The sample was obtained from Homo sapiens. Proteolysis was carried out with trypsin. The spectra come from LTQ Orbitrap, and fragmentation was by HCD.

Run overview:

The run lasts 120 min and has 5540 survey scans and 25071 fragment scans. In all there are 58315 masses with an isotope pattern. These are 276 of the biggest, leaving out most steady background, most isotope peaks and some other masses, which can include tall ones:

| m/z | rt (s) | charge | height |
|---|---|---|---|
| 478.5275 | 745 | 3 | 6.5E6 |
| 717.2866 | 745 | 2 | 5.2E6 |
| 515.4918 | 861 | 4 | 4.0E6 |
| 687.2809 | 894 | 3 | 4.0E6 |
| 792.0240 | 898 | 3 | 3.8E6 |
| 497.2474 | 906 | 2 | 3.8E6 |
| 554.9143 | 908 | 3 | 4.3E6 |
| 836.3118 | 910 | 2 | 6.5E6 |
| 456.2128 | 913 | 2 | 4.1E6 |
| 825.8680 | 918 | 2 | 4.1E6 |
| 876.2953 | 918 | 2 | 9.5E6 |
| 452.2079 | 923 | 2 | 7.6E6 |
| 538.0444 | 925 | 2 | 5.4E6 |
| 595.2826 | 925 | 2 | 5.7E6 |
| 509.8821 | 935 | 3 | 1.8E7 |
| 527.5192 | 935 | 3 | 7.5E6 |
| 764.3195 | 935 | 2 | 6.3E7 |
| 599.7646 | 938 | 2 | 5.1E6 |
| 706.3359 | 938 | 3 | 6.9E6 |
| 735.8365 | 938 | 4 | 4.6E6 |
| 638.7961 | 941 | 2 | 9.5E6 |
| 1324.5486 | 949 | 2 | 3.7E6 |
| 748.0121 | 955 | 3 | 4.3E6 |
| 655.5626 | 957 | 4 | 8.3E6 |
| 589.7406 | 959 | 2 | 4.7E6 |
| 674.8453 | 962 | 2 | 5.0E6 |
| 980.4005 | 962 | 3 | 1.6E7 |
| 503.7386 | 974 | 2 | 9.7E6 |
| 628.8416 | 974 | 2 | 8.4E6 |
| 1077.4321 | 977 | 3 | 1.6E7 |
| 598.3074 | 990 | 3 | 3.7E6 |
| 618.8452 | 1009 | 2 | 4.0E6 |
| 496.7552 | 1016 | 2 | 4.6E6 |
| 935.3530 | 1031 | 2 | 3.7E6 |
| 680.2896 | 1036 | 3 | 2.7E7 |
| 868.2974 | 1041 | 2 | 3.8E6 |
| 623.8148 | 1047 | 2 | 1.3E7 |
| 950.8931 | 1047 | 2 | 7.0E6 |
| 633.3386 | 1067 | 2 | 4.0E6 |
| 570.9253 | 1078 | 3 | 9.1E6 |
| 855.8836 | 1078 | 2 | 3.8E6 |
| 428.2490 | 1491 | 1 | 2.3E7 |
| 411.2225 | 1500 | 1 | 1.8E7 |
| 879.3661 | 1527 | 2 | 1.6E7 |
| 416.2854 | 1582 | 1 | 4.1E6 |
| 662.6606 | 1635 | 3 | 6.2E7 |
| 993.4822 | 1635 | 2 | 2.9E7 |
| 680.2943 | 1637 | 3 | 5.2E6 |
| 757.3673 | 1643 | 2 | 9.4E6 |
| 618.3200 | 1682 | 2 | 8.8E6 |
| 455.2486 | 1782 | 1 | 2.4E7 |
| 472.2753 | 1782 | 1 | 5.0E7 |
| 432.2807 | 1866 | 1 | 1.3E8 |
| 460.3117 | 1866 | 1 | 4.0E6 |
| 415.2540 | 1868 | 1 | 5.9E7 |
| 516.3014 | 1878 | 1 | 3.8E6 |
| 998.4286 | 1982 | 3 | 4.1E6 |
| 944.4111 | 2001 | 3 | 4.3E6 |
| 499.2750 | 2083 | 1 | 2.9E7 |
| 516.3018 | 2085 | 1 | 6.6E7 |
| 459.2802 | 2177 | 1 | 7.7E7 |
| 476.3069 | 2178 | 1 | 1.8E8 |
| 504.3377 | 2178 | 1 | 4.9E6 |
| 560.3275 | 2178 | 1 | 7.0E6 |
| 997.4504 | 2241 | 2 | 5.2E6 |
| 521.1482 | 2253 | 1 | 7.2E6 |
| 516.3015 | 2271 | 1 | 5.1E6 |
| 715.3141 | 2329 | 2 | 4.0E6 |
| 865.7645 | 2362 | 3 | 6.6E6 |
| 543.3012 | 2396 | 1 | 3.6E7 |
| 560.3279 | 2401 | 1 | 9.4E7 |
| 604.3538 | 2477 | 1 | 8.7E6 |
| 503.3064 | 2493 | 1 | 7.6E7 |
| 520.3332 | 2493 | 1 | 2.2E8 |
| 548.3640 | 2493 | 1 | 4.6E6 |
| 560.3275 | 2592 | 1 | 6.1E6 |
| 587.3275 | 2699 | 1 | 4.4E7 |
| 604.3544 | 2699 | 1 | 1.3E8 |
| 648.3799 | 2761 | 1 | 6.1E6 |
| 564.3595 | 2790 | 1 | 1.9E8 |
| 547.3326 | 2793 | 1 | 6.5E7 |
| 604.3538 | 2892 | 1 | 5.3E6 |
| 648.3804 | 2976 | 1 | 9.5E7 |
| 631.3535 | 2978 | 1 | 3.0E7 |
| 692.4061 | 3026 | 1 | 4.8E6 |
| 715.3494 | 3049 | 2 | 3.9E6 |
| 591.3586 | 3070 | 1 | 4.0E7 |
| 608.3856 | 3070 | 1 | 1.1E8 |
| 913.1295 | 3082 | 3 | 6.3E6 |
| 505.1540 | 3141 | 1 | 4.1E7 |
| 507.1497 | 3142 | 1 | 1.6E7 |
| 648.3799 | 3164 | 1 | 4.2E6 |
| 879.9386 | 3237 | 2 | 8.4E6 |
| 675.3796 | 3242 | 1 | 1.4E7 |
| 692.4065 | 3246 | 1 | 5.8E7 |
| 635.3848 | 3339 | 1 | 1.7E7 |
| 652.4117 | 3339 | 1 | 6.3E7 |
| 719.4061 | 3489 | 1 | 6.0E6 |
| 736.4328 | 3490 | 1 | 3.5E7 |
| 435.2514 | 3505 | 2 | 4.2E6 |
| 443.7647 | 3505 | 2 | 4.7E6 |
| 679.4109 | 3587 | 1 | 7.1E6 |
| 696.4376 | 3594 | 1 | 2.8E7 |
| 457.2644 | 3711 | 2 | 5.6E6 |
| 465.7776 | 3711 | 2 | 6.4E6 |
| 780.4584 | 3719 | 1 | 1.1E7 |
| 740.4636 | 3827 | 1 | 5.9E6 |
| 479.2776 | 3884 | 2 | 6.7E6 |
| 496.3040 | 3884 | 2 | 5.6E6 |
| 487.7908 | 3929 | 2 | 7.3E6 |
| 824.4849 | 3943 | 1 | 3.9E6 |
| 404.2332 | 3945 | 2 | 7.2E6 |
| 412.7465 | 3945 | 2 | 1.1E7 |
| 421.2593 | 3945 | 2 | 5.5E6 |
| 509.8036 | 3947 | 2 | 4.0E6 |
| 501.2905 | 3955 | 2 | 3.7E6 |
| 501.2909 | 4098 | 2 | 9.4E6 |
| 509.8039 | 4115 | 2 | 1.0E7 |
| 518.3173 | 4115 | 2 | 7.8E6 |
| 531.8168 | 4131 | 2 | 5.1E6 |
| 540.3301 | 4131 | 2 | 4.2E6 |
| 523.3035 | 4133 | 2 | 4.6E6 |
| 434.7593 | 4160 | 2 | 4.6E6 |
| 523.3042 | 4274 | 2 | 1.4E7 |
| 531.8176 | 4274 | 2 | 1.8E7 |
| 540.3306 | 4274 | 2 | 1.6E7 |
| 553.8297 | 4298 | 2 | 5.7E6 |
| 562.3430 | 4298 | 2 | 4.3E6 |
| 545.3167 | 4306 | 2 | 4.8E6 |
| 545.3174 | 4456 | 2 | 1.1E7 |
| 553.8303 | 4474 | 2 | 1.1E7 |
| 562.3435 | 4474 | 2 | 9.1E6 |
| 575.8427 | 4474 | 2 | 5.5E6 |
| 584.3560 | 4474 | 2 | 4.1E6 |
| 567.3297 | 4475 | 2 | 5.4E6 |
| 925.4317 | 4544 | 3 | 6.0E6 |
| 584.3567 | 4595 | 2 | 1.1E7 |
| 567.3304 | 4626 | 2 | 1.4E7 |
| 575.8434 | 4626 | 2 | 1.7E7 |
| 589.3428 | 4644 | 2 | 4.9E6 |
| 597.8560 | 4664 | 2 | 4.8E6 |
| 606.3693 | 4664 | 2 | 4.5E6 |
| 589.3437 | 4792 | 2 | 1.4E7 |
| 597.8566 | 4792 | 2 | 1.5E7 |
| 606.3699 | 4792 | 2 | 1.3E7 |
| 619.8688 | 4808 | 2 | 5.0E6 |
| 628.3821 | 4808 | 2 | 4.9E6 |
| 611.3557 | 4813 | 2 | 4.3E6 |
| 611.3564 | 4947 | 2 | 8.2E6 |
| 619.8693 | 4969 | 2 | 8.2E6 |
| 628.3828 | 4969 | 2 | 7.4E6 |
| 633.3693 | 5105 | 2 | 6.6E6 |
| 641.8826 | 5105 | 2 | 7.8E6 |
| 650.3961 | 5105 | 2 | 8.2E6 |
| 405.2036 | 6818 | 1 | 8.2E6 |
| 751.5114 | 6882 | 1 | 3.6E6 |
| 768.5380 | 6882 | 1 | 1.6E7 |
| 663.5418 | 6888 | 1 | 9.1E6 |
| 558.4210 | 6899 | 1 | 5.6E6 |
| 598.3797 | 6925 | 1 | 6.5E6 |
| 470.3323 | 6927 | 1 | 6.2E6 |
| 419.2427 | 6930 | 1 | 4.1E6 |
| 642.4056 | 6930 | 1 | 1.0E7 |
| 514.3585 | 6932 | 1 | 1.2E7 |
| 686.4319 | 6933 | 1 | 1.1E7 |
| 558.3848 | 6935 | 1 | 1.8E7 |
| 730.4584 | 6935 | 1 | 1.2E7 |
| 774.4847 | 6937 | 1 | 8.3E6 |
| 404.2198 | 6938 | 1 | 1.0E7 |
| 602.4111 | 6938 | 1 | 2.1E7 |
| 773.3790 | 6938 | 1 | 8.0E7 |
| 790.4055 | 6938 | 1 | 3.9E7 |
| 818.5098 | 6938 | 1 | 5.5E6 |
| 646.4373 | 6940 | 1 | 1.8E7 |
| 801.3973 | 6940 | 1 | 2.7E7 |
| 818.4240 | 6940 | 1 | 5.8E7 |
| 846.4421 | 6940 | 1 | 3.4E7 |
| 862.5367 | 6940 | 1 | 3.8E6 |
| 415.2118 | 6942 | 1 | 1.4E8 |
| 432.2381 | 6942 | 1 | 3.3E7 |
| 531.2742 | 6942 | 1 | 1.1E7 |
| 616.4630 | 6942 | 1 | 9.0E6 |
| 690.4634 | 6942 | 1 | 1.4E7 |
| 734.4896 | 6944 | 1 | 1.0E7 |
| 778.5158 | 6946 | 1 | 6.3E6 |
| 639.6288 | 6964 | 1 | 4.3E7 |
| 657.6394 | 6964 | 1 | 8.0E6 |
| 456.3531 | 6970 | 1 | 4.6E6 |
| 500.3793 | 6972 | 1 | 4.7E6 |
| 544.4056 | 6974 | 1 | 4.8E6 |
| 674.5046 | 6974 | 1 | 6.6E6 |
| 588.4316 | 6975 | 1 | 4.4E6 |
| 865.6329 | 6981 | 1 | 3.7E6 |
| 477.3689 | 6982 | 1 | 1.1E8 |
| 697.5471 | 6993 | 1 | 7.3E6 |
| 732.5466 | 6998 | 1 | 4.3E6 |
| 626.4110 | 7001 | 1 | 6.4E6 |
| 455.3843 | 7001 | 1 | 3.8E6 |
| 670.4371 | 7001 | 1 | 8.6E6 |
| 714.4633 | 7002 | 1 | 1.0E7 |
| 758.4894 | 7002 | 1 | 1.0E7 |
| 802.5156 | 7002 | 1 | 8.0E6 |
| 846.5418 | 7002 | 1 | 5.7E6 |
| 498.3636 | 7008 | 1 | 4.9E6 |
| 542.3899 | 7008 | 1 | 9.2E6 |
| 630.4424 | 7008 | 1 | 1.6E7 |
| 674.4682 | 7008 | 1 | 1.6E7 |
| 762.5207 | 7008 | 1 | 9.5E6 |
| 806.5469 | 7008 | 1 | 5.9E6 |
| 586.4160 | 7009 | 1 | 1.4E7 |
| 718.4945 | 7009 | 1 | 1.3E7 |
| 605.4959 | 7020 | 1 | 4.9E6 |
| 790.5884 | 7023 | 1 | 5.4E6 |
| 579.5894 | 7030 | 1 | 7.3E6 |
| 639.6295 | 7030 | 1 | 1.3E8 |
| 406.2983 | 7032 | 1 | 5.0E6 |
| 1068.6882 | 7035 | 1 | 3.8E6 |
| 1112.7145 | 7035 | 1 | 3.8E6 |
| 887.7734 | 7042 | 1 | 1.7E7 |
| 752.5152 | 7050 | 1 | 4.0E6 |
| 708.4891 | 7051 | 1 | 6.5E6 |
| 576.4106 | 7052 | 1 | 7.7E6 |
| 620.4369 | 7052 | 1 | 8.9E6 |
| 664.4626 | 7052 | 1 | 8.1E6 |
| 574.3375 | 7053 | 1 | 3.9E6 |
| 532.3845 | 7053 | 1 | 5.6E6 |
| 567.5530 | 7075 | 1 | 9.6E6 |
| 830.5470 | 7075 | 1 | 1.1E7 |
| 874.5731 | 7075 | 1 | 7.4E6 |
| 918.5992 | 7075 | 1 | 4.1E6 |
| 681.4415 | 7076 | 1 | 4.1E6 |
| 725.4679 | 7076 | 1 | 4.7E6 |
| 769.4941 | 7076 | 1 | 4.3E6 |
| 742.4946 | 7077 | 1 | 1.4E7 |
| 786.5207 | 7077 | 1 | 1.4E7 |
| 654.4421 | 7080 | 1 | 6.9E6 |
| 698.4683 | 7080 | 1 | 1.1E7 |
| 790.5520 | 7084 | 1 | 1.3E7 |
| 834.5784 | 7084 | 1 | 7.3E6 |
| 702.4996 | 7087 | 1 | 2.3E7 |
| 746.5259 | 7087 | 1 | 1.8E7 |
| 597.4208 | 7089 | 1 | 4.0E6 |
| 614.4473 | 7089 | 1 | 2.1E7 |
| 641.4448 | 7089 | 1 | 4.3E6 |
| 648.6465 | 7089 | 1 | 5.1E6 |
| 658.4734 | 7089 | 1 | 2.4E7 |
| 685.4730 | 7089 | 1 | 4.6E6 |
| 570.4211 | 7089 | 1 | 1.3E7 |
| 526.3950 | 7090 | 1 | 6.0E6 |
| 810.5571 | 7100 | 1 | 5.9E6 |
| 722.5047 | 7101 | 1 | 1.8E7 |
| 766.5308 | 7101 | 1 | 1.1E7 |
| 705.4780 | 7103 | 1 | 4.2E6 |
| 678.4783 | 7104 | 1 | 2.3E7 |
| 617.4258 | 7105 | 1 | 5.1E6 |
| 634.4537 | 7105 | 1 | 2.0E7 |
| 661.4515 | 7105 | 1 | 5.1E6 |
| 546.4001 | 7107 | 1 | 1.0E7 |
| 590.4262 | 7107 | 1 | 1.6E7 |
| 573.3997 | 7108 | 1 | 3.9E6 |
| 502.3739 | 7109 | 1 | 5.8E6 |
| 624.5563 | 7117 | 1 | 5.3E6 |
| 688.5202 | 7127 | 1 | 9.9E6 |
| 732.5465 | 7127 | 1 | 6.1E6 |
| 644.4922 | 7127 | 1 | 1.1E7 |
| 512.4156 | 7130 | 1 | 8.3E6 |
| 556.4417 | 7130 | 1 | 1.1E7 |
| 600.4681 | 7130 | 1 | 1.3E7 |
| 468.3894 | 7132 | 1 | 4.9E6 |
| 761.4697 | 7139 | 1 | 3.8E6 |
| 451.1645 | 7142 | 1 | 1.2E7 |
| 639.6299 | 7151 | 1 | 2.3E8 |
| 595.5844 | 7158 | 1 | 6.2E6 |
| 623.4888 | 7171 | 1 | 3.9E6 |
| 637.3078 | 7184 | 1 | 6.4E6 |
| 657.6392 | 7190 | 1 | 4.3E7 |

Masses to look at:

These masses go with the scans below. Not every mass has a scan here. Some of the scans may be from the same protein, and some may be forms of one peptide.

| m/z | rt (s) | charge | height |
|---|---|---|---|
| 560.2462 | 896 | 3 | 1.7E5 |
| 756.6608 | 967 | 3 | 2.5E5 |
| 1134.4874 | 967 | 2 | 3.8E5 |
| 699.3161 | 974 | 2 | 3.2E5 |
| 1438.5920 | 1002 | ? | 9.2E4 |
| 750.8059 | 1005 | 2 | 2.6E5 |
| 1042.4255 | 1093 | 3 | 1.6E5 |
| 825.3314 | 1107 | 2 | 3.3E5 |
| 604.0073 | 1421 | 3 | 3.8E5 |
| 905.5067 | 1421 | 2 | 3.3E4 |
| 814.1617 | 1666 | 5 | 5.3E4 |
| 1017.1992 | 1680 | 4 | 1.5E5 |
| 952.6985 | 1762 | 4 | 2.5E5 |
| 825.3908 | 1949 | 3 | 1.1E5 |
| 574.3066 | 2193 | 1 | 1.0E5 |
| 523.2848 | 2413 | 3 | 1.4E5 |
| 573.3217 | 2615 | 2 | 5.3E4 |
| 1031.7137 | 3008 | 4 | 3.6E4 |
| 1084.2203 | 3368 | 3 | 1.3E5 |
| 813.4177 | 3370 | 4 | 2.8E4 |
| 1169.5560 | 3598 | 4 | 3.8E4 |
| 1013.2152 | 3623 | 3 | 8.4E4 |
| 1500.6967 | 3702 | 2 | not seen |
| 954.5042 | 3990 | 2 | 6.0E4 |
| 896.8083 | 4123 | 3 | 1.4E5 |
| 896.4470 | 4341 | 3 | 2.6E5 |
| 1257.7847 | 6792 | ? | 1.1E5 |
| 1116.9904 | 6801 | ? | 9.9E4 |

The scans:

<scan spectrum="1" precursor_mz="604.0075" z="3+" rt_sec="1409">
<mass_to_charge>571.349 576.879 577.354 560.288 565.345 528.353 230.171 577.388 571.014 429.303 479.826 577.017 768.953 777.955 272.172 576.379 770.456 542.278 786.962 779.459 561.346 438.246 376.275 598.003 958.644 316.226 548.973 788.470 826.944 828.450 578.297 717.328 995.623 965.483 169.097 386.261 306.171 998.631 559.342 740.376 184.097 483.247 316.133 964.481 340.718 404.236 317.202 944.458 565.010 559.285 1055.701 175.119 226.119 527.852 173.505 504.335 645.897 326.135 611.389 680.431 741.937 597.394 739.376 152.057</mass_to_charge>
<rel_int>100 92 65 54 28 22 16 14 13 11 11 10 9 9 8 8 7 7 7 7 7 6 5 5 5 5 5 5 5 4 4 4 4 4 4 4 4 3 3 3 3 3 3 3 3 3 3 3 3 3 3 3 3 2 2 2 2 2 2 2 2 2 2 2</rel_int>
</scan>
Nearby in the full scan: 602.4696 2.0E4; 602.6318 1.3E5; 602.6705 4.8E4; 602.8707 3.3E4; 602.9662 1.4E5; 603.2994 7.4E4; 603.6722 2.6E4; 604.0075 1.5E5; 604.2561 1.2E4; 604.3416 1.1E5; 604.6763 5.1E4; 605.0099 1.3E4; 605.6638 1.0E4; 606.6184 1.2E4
Ions assigned:
376.275	y1
504.335	y2
958.644	y4
479.826	y4++
1055.701	y5
528.353	y5++
576.879	y6++
317.202	b1
404.236	b2
611.389	y7-H3PO4++
560.288	b4-H3PO4
571.349	precursor-H3PO4+++
598.003	precursor-H2O+++
680.431	internal PPK[TMT6plex]Q
230.171	tag ion
Match: [TMT6plex]-SSSS[Phospho]PPPK[TMT6plex]QK[TMT6plex]
Match confidence: 95%
Other possibilities: none

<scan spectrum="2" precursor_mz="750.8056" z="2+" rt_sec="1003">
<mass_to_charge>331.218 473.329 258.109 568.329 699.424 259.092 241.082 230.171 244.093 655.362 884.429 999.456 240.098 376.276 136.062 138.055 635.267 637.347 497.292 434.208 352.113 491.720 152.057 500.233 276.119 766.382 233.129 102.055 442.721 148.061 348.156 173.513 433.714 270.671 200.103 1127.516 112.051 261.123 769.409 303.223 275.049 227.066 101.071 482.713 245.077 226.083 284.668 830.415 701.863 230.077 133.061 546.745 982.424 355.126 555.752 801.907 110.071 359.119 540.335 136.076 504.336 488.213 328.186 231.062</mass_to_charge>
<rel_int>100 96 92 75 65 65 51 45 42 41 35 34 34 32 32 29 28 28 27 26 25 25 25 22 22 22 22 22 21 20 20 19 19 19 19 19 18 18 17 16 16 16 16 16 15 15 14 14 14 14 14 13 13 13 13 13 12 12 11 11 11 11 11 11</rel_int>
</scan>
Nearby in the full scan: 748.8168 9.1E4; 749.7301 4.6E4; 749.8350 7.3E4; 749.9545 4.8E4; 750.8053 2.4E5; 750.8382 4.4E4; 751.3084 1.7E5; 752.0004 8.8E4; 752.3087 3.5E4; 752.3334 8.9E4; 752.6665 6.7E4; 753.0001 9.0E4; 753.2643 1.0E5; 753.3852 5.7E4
Ions assigned:
148.061	y1
276.119	y2
331.218	b1
982.424	b7
258.109	y2-H2O
259.092	y2-NH3
497.292	b3-H3PO4
568.329	b4-H3PO4
655.362	b5-H3PO4
769.409	b6-H3PO4
884.429	b7-H3PO4
999.456	b8-H3PO4
1127.516	b9-H3PO4
303.223	a1
359.119	internal DDQ
101.071	imm Q
102.055	imm E
230.171	tag ion
Match: [TMT6plex]-TPS[Phospho]ASNDDQQE
Match confidence: 95%
Other possibilities: none

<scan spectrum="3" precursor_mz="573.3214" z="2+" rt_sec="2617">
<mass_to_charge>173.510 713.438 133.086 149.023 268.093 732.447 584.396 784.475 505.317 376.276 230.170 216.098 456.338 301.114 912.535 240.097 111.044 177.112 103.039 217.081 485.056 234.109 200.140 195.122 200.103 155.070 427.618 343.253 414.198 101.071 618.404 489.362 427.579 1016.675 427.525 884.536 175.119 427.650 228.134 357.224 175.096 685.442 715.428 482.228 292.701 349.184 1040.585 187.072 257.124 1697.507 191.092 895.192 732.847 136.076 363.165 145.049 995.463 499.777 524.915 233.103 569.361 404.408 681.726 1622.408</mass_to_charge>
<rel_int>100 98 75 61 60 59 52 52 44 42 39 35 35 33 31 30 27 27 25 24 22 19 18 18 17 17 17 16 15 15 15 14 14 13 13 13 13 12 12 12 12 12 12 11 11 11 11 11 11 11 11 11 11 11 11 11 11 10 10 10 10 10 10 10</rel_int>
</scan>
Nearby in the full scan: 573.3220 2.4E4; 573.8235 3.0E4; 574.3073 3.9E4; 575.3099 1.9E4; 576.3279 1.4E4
Ions assigned:
234.109	y2
343.253	b1
456.338	b2
584.396	b3
713.438	b4
784.475	b5
912.535	b6
1040.585	b7
216.098	y2-H2O
217.081	y2-NH3
685.442	a4
884.536	a6
101.071	imm Q
230.170	tag ion
Match: [TMT6plex]-LLQEAQQS
Match confidence: 99%
Other possibilities: none

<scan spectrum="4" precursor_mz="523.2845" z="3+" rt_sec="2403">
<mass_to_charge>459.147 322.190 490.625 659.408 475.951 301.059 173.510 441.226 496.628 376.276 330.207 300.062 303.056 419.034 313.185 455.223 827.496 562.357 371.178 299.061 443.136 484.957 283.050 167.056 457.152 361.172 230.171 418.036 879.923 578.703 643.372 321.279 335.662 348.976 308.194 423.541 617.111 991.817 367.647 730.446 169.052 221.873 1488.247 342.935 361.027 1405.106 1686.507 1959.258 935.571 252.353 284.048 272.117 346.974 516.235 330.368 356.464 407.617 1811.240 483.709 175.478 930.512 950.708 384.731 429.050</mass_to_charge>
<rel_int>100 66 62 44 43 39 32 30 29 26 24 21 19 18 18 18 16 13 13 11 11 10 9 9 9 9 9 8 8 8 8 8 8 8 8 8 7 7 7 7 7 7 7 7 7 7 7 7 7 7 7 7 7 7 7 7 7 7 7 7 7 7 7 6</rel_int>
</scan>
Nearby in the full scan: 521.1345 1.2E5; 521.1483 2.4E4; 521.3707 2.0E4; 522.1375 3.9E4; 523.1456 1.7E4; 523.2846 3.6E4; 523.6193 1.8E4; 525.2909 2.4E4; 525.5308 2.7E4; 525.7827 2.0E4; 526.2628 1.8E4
Ions assigned:
376.276	y1
562.357	y2
659.408	y3
330.207	y3++
730.446	y4
827.496	y5
371.178	b4++
455.223	b6++
643.372	b4-H3PO4
322.190	b4-H3PO4++
490.625	precursor-H3PO4+++
230.171	tag ion
Match: [TMT6plex]-SRTS[Phospho]PAPWK[TMT6plex]
Match confidence: 70%
Other possibilities: [TMT6plex]-S[Phospho]RTSPAPWK[TMT6plex] (confidence 15%); [TMT6plex]-SRT[Phospho]SPAPWK[TMT6plex] (confidence 10%)
The doubt is over which residue is modified.

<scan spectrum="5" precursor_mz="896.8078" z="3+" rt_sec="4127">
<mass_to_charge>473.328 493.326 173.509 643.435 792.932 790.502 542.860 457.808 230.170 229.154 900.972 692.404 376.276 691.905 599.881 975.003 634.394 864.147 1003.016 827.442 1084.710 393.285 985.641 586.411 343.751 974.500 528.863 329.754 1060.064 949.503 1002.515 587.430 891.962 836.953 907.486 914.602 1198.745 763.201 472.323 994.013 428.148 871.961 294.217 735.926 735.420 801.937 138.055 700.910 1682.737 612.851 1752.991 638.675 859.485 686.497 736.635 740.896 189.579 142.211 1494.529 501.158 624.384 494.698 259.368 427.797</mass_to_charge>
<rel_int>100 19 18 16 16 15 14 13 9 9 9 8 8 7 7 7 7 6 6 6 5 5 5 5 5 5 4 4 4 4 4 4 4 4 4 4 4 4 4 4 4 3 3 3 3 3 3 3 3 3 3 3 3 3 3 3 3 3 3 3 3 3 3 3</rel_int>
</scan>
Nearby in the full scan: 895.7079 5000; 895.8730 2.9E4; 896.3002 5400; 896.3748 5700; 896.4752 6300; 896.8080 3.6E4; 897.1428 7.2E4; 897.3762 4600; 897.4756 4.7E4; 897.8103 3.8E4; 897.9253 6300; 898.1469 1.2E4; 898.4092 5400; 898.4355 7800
Ions assigned:
376.276	y1
473.328	y2
586.411	y3
643.435	y4
790.502	y5
587.430	b1
294.217	b1++
686.497	b2
343.751	b2++
393.285	b3++
914.602	b4
457.808	b4++
985.641	b5
493.326	b5++
1084.710	b6
542.860	b6++
1198.745	b7
599.881	b7++
740.896	b9++
1002.515	y17-H3PO4++
634.394	b8-H3PO4++
691.905	b9-H3PO4++
735.420	b10-H3PO4++
792.932	b11-H3PO4++
900.972	b13-H3PO4++
974.500	b14-H3PO4++
1003.016	b15-H3PO4++
864.147	precursor-H3PO4+++
230.170	tag ion
692.404	b9-H3PO4++ 13C
735.926	b10-H3PO4++ 13C
975.003	b14-H3PO4++ 13C
Match: [TMT6plex]-K[TMT6plex]VVEAVNS[Phospho]DSDSEFGIPK[TMT6plex]
Match confidence: 98%
Other possibilities: none

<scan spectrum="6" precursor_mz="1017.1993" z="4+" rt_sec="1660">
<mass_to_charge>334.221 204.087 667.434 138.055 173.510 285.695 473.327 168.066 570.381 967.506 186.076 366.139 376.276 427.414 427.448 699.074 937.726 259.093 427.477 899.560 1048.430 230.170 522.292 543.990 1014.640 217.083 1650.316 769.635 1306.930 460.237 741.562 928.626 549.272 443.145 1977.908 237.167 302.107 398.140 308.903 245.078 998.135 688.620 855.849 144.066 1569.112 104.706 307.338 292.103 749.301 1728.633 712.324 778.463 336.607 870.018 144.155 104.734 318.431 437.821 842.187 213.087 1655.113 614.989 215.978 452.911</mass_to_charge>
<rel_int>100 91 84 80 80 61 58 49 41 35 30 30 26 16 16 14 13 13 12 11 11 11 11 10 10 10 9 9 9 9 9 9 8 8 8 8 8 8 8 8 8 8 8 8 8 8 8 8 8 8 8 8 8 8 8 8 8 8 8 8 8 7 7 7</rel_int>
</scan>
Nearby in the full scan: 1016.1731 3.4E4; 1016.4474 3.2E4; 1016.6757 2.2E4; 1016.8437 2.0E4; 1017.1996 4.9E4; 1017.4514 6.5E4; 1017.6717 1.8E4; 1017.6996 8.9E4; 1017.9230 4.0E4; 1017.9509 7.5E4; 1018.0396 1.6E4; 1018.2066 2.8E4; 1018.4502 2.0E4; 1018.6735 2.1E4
Ions assigned:
376.276	y1
473.327	y2
237.167	y2++
570.381	y3
285.695	y3++
667.434	y4
334.221	y4++
522.292	b5++
549.272	b10+++
778.463	y5-H2O
230.170	tag ion
Match: [TMT6plex]-K[TMT6plex]EPDDSRDEDEDEDESSEEDSEDEEPPPK[TMT6plex]
Match confidence: 60%
Other possibilities: none

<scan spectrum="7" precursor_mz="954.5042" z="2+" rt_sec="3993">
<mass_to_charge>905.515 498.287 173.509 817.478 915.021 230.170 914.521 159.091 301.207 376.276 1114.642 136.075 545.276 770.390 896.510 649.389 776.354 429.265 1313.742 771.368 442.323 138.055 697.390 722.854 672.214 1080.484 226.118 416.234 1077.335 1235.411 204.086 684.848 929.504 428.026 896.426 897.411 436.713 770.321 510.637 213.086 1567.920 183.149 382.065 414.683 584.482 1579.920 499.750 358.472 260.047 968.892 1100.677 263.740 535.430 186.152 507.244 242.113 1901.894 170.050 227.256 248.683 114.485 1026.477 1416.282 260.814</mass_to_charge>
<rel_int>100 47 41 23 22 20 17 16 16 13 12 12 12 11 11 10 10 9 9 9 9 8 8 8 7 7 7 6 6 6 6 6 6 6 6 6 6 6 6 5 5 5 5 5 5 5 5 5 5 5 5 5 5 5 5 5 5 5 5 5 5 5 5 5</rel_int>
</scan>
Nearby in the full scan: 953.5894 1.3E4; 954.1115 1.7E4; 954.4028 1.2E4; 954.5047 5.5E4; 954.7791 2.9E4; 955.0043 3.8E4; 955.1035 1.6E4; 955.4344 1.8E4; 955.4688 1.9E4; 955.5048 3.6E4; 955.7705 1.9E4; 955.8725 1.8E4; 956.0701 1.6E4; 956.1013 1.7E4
Ions assigned:
376.276	y1
649.389	y3
817.478	y5
1114.642	y8
301.207	b1
429.265	b2
498.287	b3-H3PO4
776.354	b5-H2O
905.515	precursor-H3PO4++
159.091	imm W
230.170	tag ion
Match: [TMT6plex]-AQS[Phospho]PTPSLPASWK[TMT6plex]
Match confidence: 99%
Other possibilities: none

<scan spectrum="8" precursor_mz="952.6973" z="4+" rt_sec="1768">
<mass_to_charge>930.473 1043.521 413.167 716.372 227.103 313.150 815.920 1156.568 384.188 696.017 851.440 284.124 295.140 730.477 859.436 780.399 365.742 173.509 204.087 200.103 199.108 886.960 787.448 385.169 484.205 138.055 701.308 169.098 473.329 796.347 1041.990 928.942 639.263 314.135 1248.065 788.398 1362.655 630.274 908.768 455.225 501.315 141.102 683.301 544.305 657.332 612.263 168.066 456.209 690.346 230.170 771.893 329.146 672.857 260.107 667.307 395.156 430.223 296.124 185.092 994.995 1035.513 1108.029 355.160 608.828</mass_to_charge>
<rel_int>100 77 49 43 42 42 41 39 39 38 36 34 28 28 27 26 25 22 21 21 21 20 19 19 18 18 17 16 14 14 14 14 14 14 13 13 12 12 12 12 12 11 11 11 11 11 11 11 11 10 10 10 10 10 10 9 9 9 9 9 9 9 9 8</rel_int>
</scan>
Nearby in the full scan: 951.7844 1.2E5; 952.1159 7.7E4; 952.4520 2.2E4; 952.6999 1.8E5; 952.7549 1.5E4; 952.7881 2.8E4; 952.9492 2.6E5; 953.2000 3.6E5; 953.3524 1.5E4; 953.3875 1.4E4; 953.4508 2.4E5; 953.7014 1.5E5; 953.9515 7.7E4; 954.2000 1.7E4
Ions assigned:
473.329	y2
730.477	y4
365.742	y4++
544.305	y7++
608.828	y8++
672.857	y9++
716.372	y10++
780.399	y11++
815.920	y12++
851.440	y13++
886.960	y14++
930.473	y15++
994.995	y16++
1043.521	y17++
696.017	y17+++
1156.568	y19++
1362.655	y23++
908.768	y23+++
200.103	b2
329.146	b3
630.274	b6
701.308	b7
771.893	y11-NH3++
413.167	b4-NH3
612.263	b6-H2O
683.301	b7-H2O
141.102	internal AP-CO
169.098	internal AP
185.092	internal PS
199.108	internal EP-CO
227.103	internal EP
284.124	internal PAD
295.140	internal PSQ-H2O
296.124	internal PES-H2O
313.150	internal PSQ
314.135	internal PES
355.160	internal APAD
384.188	internal APSQ
385.169	internal PESA
456.209	internal PESAA
639.263	internal PADEPE
230.170	tag ion
Match: AQETEAAPSQAPADEPEPESAAAQSQENQDTRPK[TMT6plex]
Match confidence: 99%
Other possibilities: none

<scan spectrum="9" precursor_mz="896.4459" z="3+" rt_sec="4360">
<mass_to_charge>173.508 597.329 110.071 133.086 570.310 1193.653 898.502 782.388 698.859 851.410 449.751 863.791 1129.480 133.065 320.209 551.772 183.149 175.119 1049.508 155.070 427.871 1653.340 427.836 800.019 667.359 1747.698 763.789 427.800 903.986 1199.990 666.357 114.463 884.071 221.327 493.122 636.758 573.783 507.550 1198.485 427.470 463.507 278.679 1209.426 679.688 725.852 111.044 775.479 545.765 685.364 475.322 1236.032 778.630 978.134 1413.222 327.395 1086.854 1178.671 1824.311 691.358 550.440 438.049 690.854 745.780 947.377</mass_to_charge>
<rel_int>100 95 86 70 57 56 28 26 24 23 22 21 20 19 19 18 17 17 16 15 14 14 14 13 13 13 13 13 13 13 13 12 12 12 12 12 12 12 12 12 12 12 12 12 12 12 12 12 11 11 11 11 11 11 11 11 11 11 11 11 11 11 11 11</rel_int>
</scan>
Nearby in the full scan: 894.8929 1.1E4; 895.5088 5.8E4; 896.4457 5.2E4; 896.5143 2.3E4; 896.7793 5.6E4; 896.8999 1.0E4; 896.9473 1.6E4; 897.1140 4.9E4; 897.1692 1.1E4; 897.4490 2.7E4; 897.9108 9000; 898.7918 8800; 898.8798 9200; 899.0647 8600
Ions assigned:
175.119	y1
898.502	y8
449.751	y8++
1193.653	y11
597.329	y11++
570.310	b4
667.359	b5
782.388	b6
851.410	b7-H3PO4
1049.508	b9-H3PO4
1129.480	b9-H2O
698.859	b12-H3PO4++
863.791	precursor-H3PO4+++
110.071	imm H
Match: [TMT6plex]-GPGEPDS[Phospho]PTPLHPPTPPILSTDR
Match confidence: 85%
Other possibilities: [TMT6plex]-GPGEPDSPT[Phospho]PLHPPTPPILSTDR (confidence 5%)
The doubt is over which residue is modified.

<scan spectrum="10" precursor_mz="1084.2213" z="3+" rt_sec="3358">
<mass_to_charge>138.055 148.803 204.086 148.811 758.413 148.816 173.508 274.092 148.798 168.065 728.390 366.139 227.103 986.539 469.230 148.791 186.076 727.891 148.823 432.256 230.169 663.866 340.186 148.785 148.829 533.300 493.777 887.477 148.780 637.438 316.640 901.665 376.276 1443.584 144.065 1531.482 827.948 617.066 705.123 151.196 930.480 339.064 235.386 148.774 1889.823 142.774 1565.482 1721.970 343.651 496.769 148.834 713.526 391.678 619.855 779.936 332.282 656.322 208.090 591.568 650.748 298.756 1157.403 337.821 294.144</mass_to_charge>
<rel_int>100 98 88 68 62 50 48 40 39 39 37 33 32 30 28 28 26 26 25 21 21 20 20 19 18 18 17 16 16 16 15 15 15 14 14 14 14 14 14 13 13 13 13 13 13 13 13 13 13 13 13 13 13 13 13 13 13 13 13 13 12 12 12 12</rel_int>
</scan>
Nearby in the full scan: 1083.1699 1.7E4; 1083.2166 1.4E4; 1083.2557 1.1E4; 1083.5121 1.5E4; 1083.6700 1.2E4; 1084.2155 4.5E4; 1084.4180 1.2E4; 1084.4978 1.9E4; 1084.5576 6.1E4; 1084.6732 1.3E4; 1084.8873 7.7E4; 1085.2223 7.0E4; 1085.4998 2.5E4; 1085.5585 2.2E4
Ions assigned:
432.256	y4
533.300	y5
758.413	y7
656.322	y12++
887.477	b7
986.539	b8
493.777	b8++
727.891	b12++
827.948	b14++
230.169	tag ion
728.390	b12++ 13C
Match: SPGSNSK[TMT6plex]VPEIEVTVEGPNNNNPQTSAVR
Match confidence: 90%
Other possibilities: none

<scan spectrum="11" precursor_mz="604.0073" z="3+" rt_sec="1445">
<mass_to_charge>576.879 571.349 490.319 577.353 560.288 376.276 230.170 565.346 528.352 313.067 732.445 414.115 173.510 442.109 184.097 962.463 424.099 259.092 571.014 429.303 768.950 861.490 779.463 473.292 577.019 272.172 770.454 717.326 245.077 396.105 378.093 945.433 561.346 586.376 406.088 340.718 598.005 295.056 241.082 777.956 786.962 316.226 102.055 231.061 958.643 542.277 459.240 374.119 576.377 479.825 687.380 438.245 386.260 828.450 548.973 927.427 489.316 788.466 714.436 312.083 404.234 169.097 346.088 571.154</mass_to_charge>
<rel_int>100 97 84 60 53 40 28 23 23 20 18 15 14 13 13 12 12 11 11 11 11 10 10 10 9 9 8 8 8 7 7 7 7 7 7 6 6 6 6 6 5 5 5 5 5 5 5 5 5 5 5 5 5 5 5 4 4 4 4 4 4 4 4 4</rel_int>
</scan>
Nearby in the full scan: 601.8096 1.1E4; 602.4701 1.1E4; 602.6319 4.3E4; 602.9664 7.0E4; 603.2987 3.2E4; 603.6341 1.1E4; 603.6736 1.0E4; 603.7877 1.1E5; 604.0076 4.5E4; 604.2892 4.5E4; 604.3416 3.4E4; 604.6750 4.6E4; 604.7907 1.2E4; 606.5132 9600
The same precursor as scan 1. Shared peaks include scan 1's b2, y1, y4, y4++, y5++ and y6++.
Ions assigned:
376.276	y1
958.643	y4
479.825	y4++
528.352	y5++
576.879	y6++
404.234	b2
560.288	b4-H3PO4
571.349	precursor-H3PO4+++
598.005	precursor-H2O+++
230.170	tag ion
Match: [TMT6plex]-SSSS[Phospho]PPPK[TMT6plex]QK[TMT6plex]
Match confidence: 80%
Other possibilities: [TMT6plex]-SSS[Phospho]SPPPK[TMT6plex]QK[TMT6plex] (confidence 15%)
The doubt is over which residue is modified.

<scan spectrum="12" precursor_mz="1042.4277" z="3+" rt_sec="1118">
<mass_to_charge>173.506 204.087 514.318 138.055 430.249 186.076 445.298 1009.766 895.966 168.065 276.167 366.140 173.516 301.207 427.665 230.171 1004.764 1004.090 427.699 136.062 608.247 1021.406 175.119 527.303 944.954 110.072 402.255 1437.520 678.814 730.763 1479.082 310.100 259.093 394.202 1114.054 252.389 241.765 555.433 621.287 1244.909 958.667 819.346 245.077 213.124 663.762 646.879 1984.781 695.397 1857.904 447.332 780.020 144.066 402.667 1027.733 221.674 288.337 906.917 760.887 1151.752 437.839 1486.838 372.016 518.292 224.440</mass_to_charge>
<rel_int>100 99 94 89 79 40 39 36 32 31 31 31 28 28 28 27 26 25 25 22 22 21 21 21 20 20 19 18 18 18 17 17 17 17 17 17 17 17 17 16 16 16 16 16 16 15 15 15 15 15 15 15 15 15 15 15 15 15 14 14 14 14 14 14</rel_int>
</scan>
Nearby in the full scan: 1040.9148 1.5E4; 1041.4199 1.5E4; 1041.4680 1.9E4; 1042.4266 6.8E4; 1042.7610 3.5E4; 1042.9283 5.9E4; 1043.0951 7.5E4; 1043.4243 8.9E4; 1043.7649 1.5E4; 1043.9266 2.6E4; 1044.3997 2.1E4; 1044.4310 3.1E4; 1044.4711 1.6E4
Ions assigned:
175.119	y1
276.167	y2
621.287	y5
301.207	b1
430.249	b2
527.303	b3
695.397	b5
819.346	y7-H3PO4
1021.406	y9-H3PO4
608.247	y11-H3PO4++
402.255	a2
1009.766	precursor-H3PO4+++
110.072	imm H
230.171	tag ion
Match: [TMT6plex]-AEPPASDSENEDVNQHGSDS[Phospho]ESEETR
Match confidence: 80%
Other possibilities: [TMT6plex]-AEPPASDSENEDVNQHGS[Phospho]DSESEETR (confidence 5%)
The doubt is over which residue is modified.

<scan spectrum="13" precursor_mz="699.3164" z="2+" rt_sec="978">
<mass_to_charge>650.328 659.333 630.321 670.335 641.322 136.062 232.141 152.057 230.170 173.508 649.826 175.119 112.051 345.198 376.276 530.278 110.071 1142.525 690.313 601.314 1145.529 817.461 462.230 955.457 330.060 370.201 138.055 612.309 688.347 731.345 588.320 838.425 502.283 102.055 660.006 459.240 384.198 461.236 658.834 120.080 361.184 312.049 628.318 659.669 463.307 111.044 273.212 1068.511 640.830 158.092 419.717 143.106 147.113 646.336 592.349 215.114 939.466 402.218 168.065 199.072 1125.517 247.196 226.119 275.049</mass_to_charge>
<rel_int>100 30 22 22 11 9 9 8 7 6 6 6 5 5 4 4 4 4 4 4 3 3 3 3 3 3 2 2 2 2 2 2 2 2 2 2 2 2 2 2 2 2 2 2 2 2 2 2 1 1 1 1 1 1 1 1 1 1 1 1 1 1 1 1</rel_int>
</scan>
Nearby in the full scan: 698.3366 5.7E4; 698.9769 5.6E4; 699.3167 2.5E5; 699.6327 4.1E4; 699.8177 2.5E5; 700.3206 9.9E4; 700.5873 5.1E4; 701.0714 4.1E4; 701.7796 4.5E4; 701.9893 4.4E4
Ions assigned:
175.119	y1
232.141	y2
361.184	y3
462.230	y4
630.321	y6
345.198	b1
402.218	b2
459.240	b3
530.278	b4
601.314	b5
158.092	y1-NH3
215.114	y2-NH3
612.309	y6-H2O
955.457	y11-H3PO4
670.335	b6-H3PO4
838.425	b8-H3PO4
939.466	b9-H3PO4
1068.511	b10-H3PO4
502.283	a4
650.328	precursor-H3PO4++
690.313	precursor-H2O++
102.055	imm E
230.170	tag ion
Match: [TMT6plex]-DGGAAS[Phospho]PATEGR
Match confidence: 99%
Other possibilities: none

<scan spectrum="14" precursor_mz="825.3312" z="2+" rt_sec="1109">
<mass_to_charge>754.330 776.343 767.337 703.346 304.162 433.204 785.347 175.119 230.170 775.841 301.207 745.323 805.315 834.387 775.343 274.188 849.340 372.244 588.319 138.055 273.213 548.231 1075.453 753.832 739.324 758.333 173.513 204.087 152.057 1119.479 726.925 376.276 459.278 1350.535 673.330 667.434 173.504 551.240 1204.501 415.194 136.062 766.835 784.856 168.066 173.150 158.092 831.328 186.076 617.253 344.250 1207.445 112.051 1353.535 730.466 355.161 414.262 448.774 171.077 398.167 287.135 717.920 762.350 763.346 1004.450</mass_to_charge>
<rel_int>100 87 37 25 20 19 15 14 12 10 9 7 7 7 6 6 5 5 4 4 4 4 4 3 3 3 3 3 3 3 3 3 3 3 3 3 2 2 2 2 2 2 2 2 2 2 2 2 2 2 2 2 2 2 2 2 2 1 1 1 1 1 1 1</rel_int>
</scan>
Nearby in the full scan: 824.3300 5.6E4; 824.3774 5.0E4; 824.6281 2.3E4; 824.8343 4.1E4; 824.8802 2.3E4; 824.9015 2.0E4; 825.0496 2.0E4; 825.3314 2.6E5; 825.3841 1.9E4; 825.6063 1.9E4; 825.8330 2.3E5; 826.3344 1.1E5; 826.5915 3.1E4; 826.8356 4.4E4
Ions assigned:
175.119	y1
304.162	y2
433.204	y3
548.231	y4
301.207	b1
372.244	b2
459.278	b3
588.319	b4
703.346	b5
834.387	b6
158.092	y1-NH3
287.135	y2-NH3
415.194	y3-H2O
617.253	y5-H3PO4
849.340	y7-H3PO4
1004.450	b8-H3PO4
1119.479	b9-H3PO4
273.213	a1
344.250	a2
776.343	precursor-H3PO4++
230.170	tag ion
Match: [TMT6plex]-AASEDMTS[Phospho]DEER
Match confidence: 90%
Other possibilities: [TMT6plex]-AASEDMT[Phospho]SDEER (confidence 10%)
The doubt is over which residue is modified.

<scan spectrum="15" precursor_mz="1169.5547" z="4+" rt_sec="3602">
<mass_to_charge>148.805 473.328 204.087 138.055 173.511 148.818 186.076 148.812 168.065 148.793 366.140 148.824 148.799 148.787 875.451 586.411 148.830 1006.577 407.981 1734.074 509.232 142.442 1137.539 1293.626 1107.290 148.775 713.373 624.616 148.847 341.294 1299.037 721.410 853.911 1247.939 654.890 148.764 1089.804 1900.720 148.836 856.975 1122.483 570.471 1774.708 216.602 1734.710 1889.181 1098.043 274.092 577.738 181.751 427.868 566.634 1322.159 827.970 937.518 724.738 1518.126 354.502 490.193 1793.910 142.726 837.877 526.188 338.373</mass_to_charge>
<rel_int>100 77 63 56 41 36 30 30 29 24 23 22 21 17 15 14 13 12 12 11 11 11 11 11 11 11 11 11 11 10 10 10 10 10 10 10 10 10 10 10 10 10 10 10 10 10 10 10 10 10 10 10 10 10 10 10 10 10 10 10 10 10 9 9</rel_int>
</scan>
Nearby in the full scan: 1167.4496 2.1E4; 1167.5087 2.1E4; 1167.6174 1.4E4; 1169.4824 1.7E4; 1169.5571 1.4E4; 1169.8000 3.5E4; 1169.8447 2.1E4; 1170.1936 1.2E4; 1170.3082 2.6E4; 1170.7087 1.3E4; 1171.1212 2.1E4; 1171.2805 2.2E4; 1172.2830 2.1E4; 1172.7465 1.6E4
Ions assigned:
473.328	y2
586.411	y3
875.451	b11++
Match: [TMT6plex]-YVESDDEK[TMT6plex]PLDDETVNEDASNENSENDITM[Oxidation]QSLPK[TMT6plex] at M+1
Match confidence: 55%
Other possibilities: none

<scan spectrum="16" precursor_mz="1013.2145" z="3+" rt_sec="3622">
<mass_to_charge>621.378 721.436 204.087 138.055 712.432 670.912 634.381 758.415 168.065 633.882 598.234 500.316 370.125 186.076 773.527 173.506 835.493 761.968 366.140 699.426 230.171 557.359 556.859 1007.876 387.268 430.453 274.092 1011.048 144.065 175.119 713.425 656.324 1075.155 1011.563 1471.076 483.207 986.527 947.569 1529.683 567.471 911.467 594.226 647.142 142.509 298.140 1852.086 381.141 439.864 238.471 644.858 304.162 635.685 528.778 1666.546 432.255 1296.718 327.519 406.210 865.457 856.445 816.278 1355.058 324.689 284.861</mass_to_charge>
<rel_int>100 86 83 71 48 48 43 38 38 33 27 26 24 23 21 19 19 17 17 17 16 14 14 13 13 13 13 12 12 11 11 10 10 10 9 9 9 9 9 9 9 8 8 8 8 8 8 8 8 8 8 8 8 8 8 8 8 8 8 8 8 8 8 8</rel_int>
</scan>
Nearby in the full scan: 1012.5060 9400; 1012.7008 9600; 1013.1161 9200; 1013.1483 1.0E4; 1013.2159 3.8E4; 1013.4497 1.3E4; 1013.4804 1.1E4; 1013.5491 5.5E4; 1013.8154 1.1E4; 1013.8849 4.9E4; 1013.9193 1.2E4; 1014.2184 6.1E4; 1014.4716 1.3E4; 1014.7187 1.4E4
Relative to scan 10, this peptide measures about 213.02 Da lighter. The peaks in common include that scan's y4, y7 and y12++. Shifted by that mass, divided by the ion's charge: scan 10's b8 to 773.527 (b3 here), b8++ to 387.268 (b3++ here), b12++ to 621.378 (b7++ here), b14++ to 721.436 (b9++ here).
Ions assigned:
175.119	y1
432.255	y4
758.415	y7
656.324	y12++
773.527	b3
387.268	b3++
500.316	b5++
556.859	b6++
621.378	b7++
670.912	b8++
721.436	b9++
835.493	b11++
712.432	b9-H2O++
761.968	b10-H2O++
230.171	tag ion
557.359	b6++ 13C
Match: [TMT6plex]-SK[TMT6plex]VPEIEVTVEGPNNNNPQTSAVR
Match confidence: 90%
Other possibilities: none

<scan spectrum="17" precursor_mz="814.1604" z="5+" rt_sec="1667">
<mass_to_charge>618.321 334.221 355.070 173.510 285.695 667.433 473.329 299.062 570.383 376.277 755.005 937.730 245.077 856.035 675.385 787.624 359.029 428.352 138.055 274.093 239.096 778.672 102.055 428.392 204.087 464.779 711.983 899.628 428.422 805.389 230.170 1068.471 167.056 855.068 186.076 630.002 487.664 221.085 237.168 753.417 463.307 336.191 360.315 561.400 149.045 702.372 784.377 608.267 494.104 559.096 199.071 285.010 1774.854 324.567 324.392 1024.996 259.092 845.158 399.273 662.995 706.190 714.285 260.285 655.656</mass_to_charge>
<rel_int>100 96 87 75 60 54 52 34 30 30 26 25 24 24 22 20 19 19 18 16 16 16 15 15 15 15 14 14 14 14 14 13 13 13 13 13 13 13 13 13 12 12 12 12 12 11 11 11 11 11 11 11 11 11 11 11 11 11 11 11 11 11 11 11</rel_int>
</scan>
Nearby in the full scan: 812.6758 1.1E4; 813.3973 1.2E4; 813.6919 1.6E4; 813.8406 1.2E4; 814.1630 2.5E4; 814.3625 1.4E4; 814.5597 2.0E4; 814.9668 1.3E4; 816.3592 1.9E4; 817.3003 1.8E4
Ions assigned:
376.277	y1
473.329	y2
237.168	y2++
570.383	y3
285.695	y3++
667.433	y4
334.221	y4++
464.779	b4++
1774.854	b11
711.983	b14+++
755.005	b15+++
856.035	b18+++
102.055	imm E
230.170	tag ion
Match: [TMT6plex]-K[TMT6plex]EPDDSRDEDEDEDESSEEDSEDEEPPPK[TMT6plex] at M+1
Match confidence: 90%
Other possibilities: none

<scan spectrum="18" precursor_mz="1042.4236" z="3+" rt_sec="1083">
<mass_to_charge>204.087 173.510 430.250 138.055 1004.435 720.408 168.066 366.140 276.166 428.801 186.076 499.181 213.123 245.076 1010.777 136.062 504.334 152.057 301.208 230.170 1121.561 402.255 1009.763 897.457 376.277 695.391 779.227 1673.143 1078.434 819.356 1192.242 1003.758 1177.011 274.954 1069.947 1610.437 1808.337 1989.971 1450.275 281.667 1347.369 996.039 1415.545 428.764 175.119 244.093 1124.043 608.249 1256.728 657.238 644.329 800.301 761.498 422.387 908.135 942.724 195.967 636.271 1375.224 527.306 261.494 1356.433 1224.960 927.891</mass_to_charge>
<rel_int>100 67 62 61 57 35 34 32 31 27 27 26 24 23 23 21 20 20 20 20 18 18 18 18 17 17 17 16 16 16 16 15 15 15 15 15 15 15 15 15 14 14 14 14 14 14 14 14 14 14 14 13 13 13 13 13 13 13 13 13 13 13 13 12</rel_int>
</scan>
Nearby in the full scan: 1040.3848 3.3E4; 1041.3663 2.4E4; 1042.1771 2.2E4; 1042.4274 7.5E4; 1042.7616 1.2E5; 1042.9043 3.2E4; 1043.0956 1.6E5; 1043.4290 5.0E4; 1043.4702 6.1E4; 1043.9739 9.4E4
Ions assigned:
175.119	y1
276.166	y2
657.238	y11++
301.208	b1
430.250	b2
527.306	b3
695.391	b5
897.457	b7
819.356	y7-H3PO4
1078.434	y10-H3PO4
608.249	y11-H3PO4++
402.255	a2
1009.763	precursor-H3PO4+++
230.170	tag ion
Match: [TMT6plex]-AEPPASDSENEDVNQHGSDS[Phospho]ESEETR
Match confidence: 45%
Other possibilities: [TMT6plex]-AEPPASDSENEDVNQHGSDSES[Phospho]EETR (confidence 35%)
The doubt is over which residue is modified.

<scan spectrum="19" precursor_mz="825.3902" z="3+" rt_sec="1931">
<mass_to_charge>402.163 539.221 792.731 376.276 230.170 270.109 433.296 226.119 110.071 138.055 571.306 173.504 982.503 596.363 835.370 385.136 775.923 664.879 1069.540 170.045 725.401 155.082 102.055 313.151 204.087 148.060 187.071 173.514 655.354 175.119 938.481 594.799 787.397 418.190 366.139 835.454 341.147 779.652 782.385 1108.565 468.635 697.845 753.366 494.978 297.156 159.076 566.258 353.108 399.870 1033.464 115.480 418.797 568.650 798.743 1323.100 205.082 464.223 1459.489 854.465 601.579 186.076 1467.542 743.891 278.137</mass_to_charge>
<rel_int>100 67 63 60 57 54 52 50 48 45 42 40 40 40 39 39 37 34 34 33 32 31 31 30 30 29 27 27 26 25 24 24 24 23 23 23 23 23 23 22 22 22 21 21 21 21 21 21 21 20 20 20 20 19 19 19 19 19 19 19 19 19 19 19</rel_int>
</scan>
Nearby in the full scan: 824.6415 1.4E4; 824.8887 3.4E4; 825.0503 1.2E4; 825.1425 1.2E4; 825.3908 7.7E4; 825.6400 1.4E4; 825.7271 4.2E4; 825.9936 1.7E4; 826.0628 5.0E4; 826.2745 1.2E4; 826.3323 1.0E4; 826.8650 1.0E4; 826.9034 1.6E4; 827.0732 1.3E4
Ions assigned:
376.276	y1
433.296	y2
596.363	y3
725.401	y4
982.503	y6
1069.540	y7
697.845	y10++
835.454	y5-H2O
594.799	y8-H2O++
571.306	b4-H3PO4
782.385	b6-H3PO4
792.731	precursor-H3PO4+++
102.055	imm E
110.071	imm H
230.170	tag ion
Match: [TMT6plex]-GSS[Phospho]QPNLSTSHSEQEYGK[TMT6plex]
Match confidence: 70%
Other possibilities: [TMT6plex]-GS[Phospho]SQPNLSTSHSEQEYGK[TMT6plex] (confidence 20%)
The doubt is over which residue is modified.

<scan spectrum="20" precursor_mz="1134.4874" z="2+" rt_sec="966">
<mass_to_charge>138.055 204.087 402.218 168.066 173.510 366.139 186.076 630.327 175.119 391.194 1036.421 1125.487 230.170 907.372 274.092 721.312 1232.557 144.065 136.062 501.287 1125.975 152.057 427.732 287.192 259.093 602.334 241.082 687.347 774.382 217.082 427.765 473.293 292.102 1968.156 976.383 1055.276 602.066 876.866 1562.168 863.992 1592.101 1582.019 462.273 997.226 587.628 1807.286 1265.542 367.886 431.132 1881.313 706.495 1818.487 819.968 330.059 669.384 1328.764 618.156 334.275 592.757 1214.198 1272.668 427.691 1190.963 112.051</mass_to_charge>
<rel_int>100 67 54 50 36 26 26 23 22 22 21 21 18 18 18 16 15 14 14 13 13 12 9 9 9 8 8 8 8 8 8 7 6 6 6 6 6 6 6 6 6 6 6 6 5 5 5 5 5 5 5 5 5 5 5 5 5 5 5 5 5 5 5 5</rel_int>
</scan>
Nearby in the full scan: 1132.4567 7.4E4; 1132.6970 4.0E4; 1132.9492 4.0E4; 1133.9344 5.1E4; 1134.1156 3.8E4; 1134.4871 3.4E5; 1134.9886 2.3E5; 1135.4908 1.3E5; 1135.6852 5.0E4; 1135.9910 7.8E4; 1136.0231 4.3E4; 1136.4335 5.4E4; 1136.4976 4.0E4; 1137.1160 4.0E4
Ions assigned:
175.119	y1
391.194	y3
721.312	y7
907.372	y9
1036.421	y10
287.192	b1
402.218	b2
501.287	b3
630.327	b4
687.347	b5
774.382	b6
1232.557	b10
473.293	a3
602.334	a4
1125.487	precursor-H2O++
1125.975	precursor-NH3++
230.170	tag ion
Match: [TMT6plex]-GDVEGSQSQDEGEGSGESER
Match confidence: 99%
Other possibilities: none

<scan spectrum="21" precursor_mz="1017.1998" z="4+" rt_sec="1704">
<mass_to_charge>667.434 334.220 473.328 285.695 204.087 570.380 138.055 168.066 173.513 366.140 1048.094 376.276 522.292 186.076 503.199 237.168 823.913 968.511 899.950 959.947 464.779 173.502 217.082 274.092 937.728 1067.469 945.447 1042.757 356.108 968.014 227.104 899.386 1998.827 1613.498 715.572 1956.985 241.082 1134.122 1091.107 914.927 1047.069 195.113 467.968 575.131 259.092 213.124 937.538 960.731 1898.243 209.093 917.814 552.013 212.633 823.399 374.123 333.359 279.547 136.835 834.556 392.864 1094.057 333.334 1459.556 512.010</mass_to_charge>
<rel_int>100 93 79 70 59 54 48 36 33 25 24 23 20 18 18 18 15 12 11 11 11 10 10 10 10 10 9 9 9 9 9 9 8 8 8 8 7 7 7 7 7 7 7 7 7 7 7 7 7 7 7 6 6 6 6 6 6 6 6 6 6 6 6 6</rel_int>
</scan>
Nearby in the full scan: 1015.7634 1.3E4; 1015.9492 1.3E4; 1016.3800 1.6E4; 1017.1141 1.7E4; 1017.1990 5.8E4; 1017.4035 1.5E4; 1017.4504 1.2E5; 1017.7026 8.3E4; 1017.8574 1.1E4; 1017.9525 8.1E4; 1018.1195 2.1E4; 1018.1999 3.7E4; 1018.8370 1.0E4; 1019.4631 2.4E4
Ions assigned:
376.276	y1
473.328	y2
237.168	y2++
570.380	y3
285.695	y3++
667.434	y4
334.220	y4++
464.779	b4++
522.292	b5++
823.399	b10++
945.447	b12++
1067.469	b14++
195.113	internal PP
209.093	internal EP-H2O
217.082	internal ES
227.104	internal EP
241.082	internal EE-H2O
259.092	internal EE
Match: [TMT6plex]-K[TMT6plex]EPDDSRDEDEDEDESSEEDSEDEEPPPK[TMT6plex]
Match confidence: 90%
Other possibilities: none

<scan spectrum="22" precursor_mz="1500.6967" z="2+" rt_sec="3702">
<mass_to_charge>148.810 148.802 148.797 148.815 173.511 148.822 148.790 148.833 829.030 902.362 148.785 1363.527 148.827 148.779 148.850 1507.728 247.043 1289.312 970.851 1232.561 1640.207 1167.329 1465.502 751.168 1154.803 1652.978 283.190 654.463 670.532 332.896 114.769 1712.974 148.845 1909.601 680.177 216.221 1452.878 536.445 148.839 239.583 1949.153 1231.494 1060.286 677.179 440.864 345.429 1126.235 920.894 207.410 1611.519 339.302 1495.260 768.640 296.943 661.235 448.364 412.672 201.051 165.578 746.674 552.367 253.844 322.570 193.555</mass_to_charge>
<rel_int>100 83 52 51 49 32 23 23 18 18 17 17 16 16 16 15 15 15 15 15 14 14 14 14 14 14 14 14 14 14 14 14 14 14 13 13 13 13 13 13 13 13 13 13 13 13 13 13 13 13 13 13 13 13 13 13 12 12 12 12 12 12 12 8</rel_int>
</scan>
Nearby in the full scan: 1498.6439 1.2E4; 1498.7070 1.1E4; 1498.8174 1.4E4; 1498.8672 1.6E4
Ions assigned: no assignments
Match: unknown

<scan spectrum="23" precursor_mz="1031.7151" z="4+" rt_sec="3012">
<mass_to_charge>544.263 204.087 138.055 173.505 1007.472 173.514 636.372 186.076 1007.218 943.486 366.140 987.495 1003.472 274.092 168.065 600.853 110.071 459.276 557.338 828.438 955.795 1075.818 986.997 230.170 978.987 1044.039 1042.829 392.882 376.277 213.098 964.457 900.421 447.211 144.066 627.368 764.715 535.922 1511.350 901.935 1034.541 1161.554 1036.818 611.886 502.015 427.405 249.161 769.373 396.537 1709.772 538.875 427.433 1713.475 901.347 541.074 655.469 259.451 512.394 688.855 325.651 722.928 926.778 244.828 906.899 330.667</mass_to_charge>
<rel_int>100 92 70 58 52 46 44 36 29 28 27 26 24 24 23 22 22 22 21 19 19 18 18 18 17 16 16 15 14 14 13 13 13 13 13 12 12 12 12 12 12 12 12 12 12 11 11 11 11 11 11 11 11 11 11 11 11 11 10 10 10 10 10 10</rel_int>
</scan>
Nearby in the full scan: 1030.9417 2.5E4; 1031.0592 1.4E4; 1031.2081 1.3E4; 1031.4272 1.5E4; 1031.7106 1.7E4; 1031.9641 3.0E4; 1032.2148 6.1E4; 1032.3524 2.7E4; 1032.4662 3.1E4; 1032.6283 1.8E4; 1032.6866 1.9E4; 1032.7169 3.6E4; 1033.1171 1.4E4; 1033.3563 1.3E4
Ions assigned:
213.098	y2
447.211	y4
544.263	y5
769.373	y7
900.421	y8
459.276	b5++
557.338	b7++
600.853	b8++
636.372	b9++
828.438	b13++
943.486	b15++
986.997	b16++
627.368	b9-H2O++
1034.541	b17-H2O++
1007.218	precursor-H3PO4++++
110.071	imm H
230.170	tag ion
987.495	b16++ 13C
1007.472	precursor-H3PO4++++ 13C
Match: [TMT6plex]-GSGEK[TMT6plex]PVSAPGDDTESLHS[Phospho]QGEEEFDMPQPPHGH
Match confidence: 70%
Other possibilities: [TMT6plex]-GSGEK[TMT6plex]PVSAPGDDTES[Phospho]LHSQGEEEFDMPQPPHGH (confidence 15%)
The doubt is over which residue is modified.

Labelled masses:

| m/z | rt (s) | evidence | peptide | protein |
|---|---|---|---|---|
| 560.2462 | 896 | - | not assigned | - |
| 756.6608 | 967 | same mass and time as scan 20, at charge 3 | [TMT6plex]-GDVEGSQSQDEGEGSGESER | SMC3 |
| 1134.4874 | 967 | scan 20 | [TMT6plex]-GDVEGSQSQDEGEGSGESER | SMC3 |
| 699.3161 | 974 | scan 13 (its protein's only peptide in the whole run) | [TMT6plex]-DGGAAS[Phospho]PATEGR | CLASP1 (rests on one peptide) |
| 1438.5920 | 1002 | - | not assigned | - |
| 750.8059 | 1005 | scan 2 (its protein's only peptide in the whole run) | [TMT6plex]-TPS[Phospho]ASNDDQQE | SGTA (rests on one peptide) |
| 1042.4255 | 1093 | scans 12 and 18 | [TMT6plex]-AEPPASDSENEDVNQHGSDS[Phospho]ESEETR (site uncertain) | IWS1 |
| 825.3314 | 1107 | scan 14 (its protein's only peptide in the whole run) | [TMT6plex]-AASEDMTS[Phospho]DEER (site uncertain) | CIC (rests on one peptide) |
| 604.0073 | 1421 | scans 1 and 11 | [TMT6plex]-SSSS[Phospho]PPPK[TMT6plex]QK[TMT6plex] | SRRM2 |
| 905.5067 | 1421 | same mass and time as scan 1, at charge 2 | [TMT6plex]-SSSS[Phospho]PPPK[TMT6plex]QK[TMT6plex] | SRRM2 |
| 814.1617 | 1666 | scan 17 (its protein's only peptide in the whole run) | [TMT6plex]-K[TMT6plex]EPDDSRDEDEDEDESSEEDSEDEEPPPK[TMT6plex] at M+1 | HP1BP3 (rests on one peptide) |
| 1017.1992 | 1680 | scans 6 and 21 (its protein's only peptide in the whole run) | [TMT6plex]-K[TMT6plex]EPDDSRDEDEDEDESSEEDSEDEEPPPK[TMT6plex] | HP1BP3 (rests on one peptide) |
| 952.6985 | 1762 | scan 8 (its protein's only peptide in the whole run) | AQETEAAPSQAPADEPEPESAAAQSQENQDTRPK[TMT6plex] | MAGED2 (rests on one peptide) |
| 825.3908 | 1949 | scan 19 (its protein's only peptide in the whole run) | [TMT6plex]-GSS[Phospho]QPNLSTSHSEQEYGK[TMT6plex] (site uncertain) | EPN2 (or a close relative) (rests on one peptide) |
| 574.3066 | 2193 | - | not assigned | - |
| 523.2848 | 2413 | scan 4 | [TMT6plex]-SRTS[Phospho]PAPWK[TMT6plex] (site uncertain) | SRRM2 |
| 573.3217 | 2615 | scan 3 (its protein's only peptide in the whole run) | [TMT6plex]-LLQEAQQS | DCPS (rests on one peptide) |
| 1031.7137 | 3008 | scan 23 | [TMT6plex]-GSGEK[TMT6plex]PVSAPGDDTESLHS[Phospho]QGEEEFDMPQPPHGH (site uncertain) | TP53BP1 |
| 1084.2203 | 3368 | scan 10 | SPGSNSK[TMT6plex]VPEIEVTVEGPNNNNPQTSAVR | GTF2I |
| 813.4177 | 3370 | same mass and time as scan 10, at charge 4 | SPGSNSK[TMT6plex]VPEIEVTVEGPNNNNPQTSAVR | GTF2I |
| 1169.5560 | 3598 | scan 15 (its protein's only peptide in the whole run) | [TMT6plex]-YVESDDEK[TMT6plex]PLDDETVNEDASNENSENDITM[Oxidation]QSLPK[TMT6plex] at M+1 (uncertain) | ATRX, if the peptide is right (rests on one peptide) |
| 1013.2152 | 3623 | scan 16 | [TMT6plex]-SK[TMT6plex]VPEIEVTVEGPNNNNPQTSAVR | GTF2I |
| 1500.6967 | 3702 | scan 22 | not assigned | - |
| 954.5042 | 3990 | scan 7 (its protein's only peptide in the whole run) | [TMT6plex]-AQS[Phospho]PTPSLPASWK[TMT6plex] | SYNPO2 (rests on one peptide) |
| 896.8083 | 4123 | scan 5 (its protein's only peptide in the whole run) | [TMT6plex]-K[TMT6plex]VVEAVNS[Phospho]DSDSEFGIPK[TMT6plex] | TOP2B (rests on one peptide) |
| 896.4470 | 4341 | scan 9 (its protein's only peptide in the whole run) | [TMT6plex]-GPGEPDS[Phospho]PTPLHPPTPPILSTDR (site uncertain) | KMT2A (rests on one peptide) |
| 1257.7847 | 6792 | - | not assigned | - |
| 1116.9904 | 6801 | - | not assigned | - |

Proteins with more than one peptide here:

- Scans 1, 4 and 11: 2 peptides of Serine/arginine repetitive matrix protein 2 (SRRM2, Q9UQ35). These scans cover residues 817-826 and 1854-1862 of its 2752 residues.
- Scans 10 and 16: 2 peptides of General transcription factor II-I (GTF2I, P78347). These scans cover residues 674-702 of its 998 residues.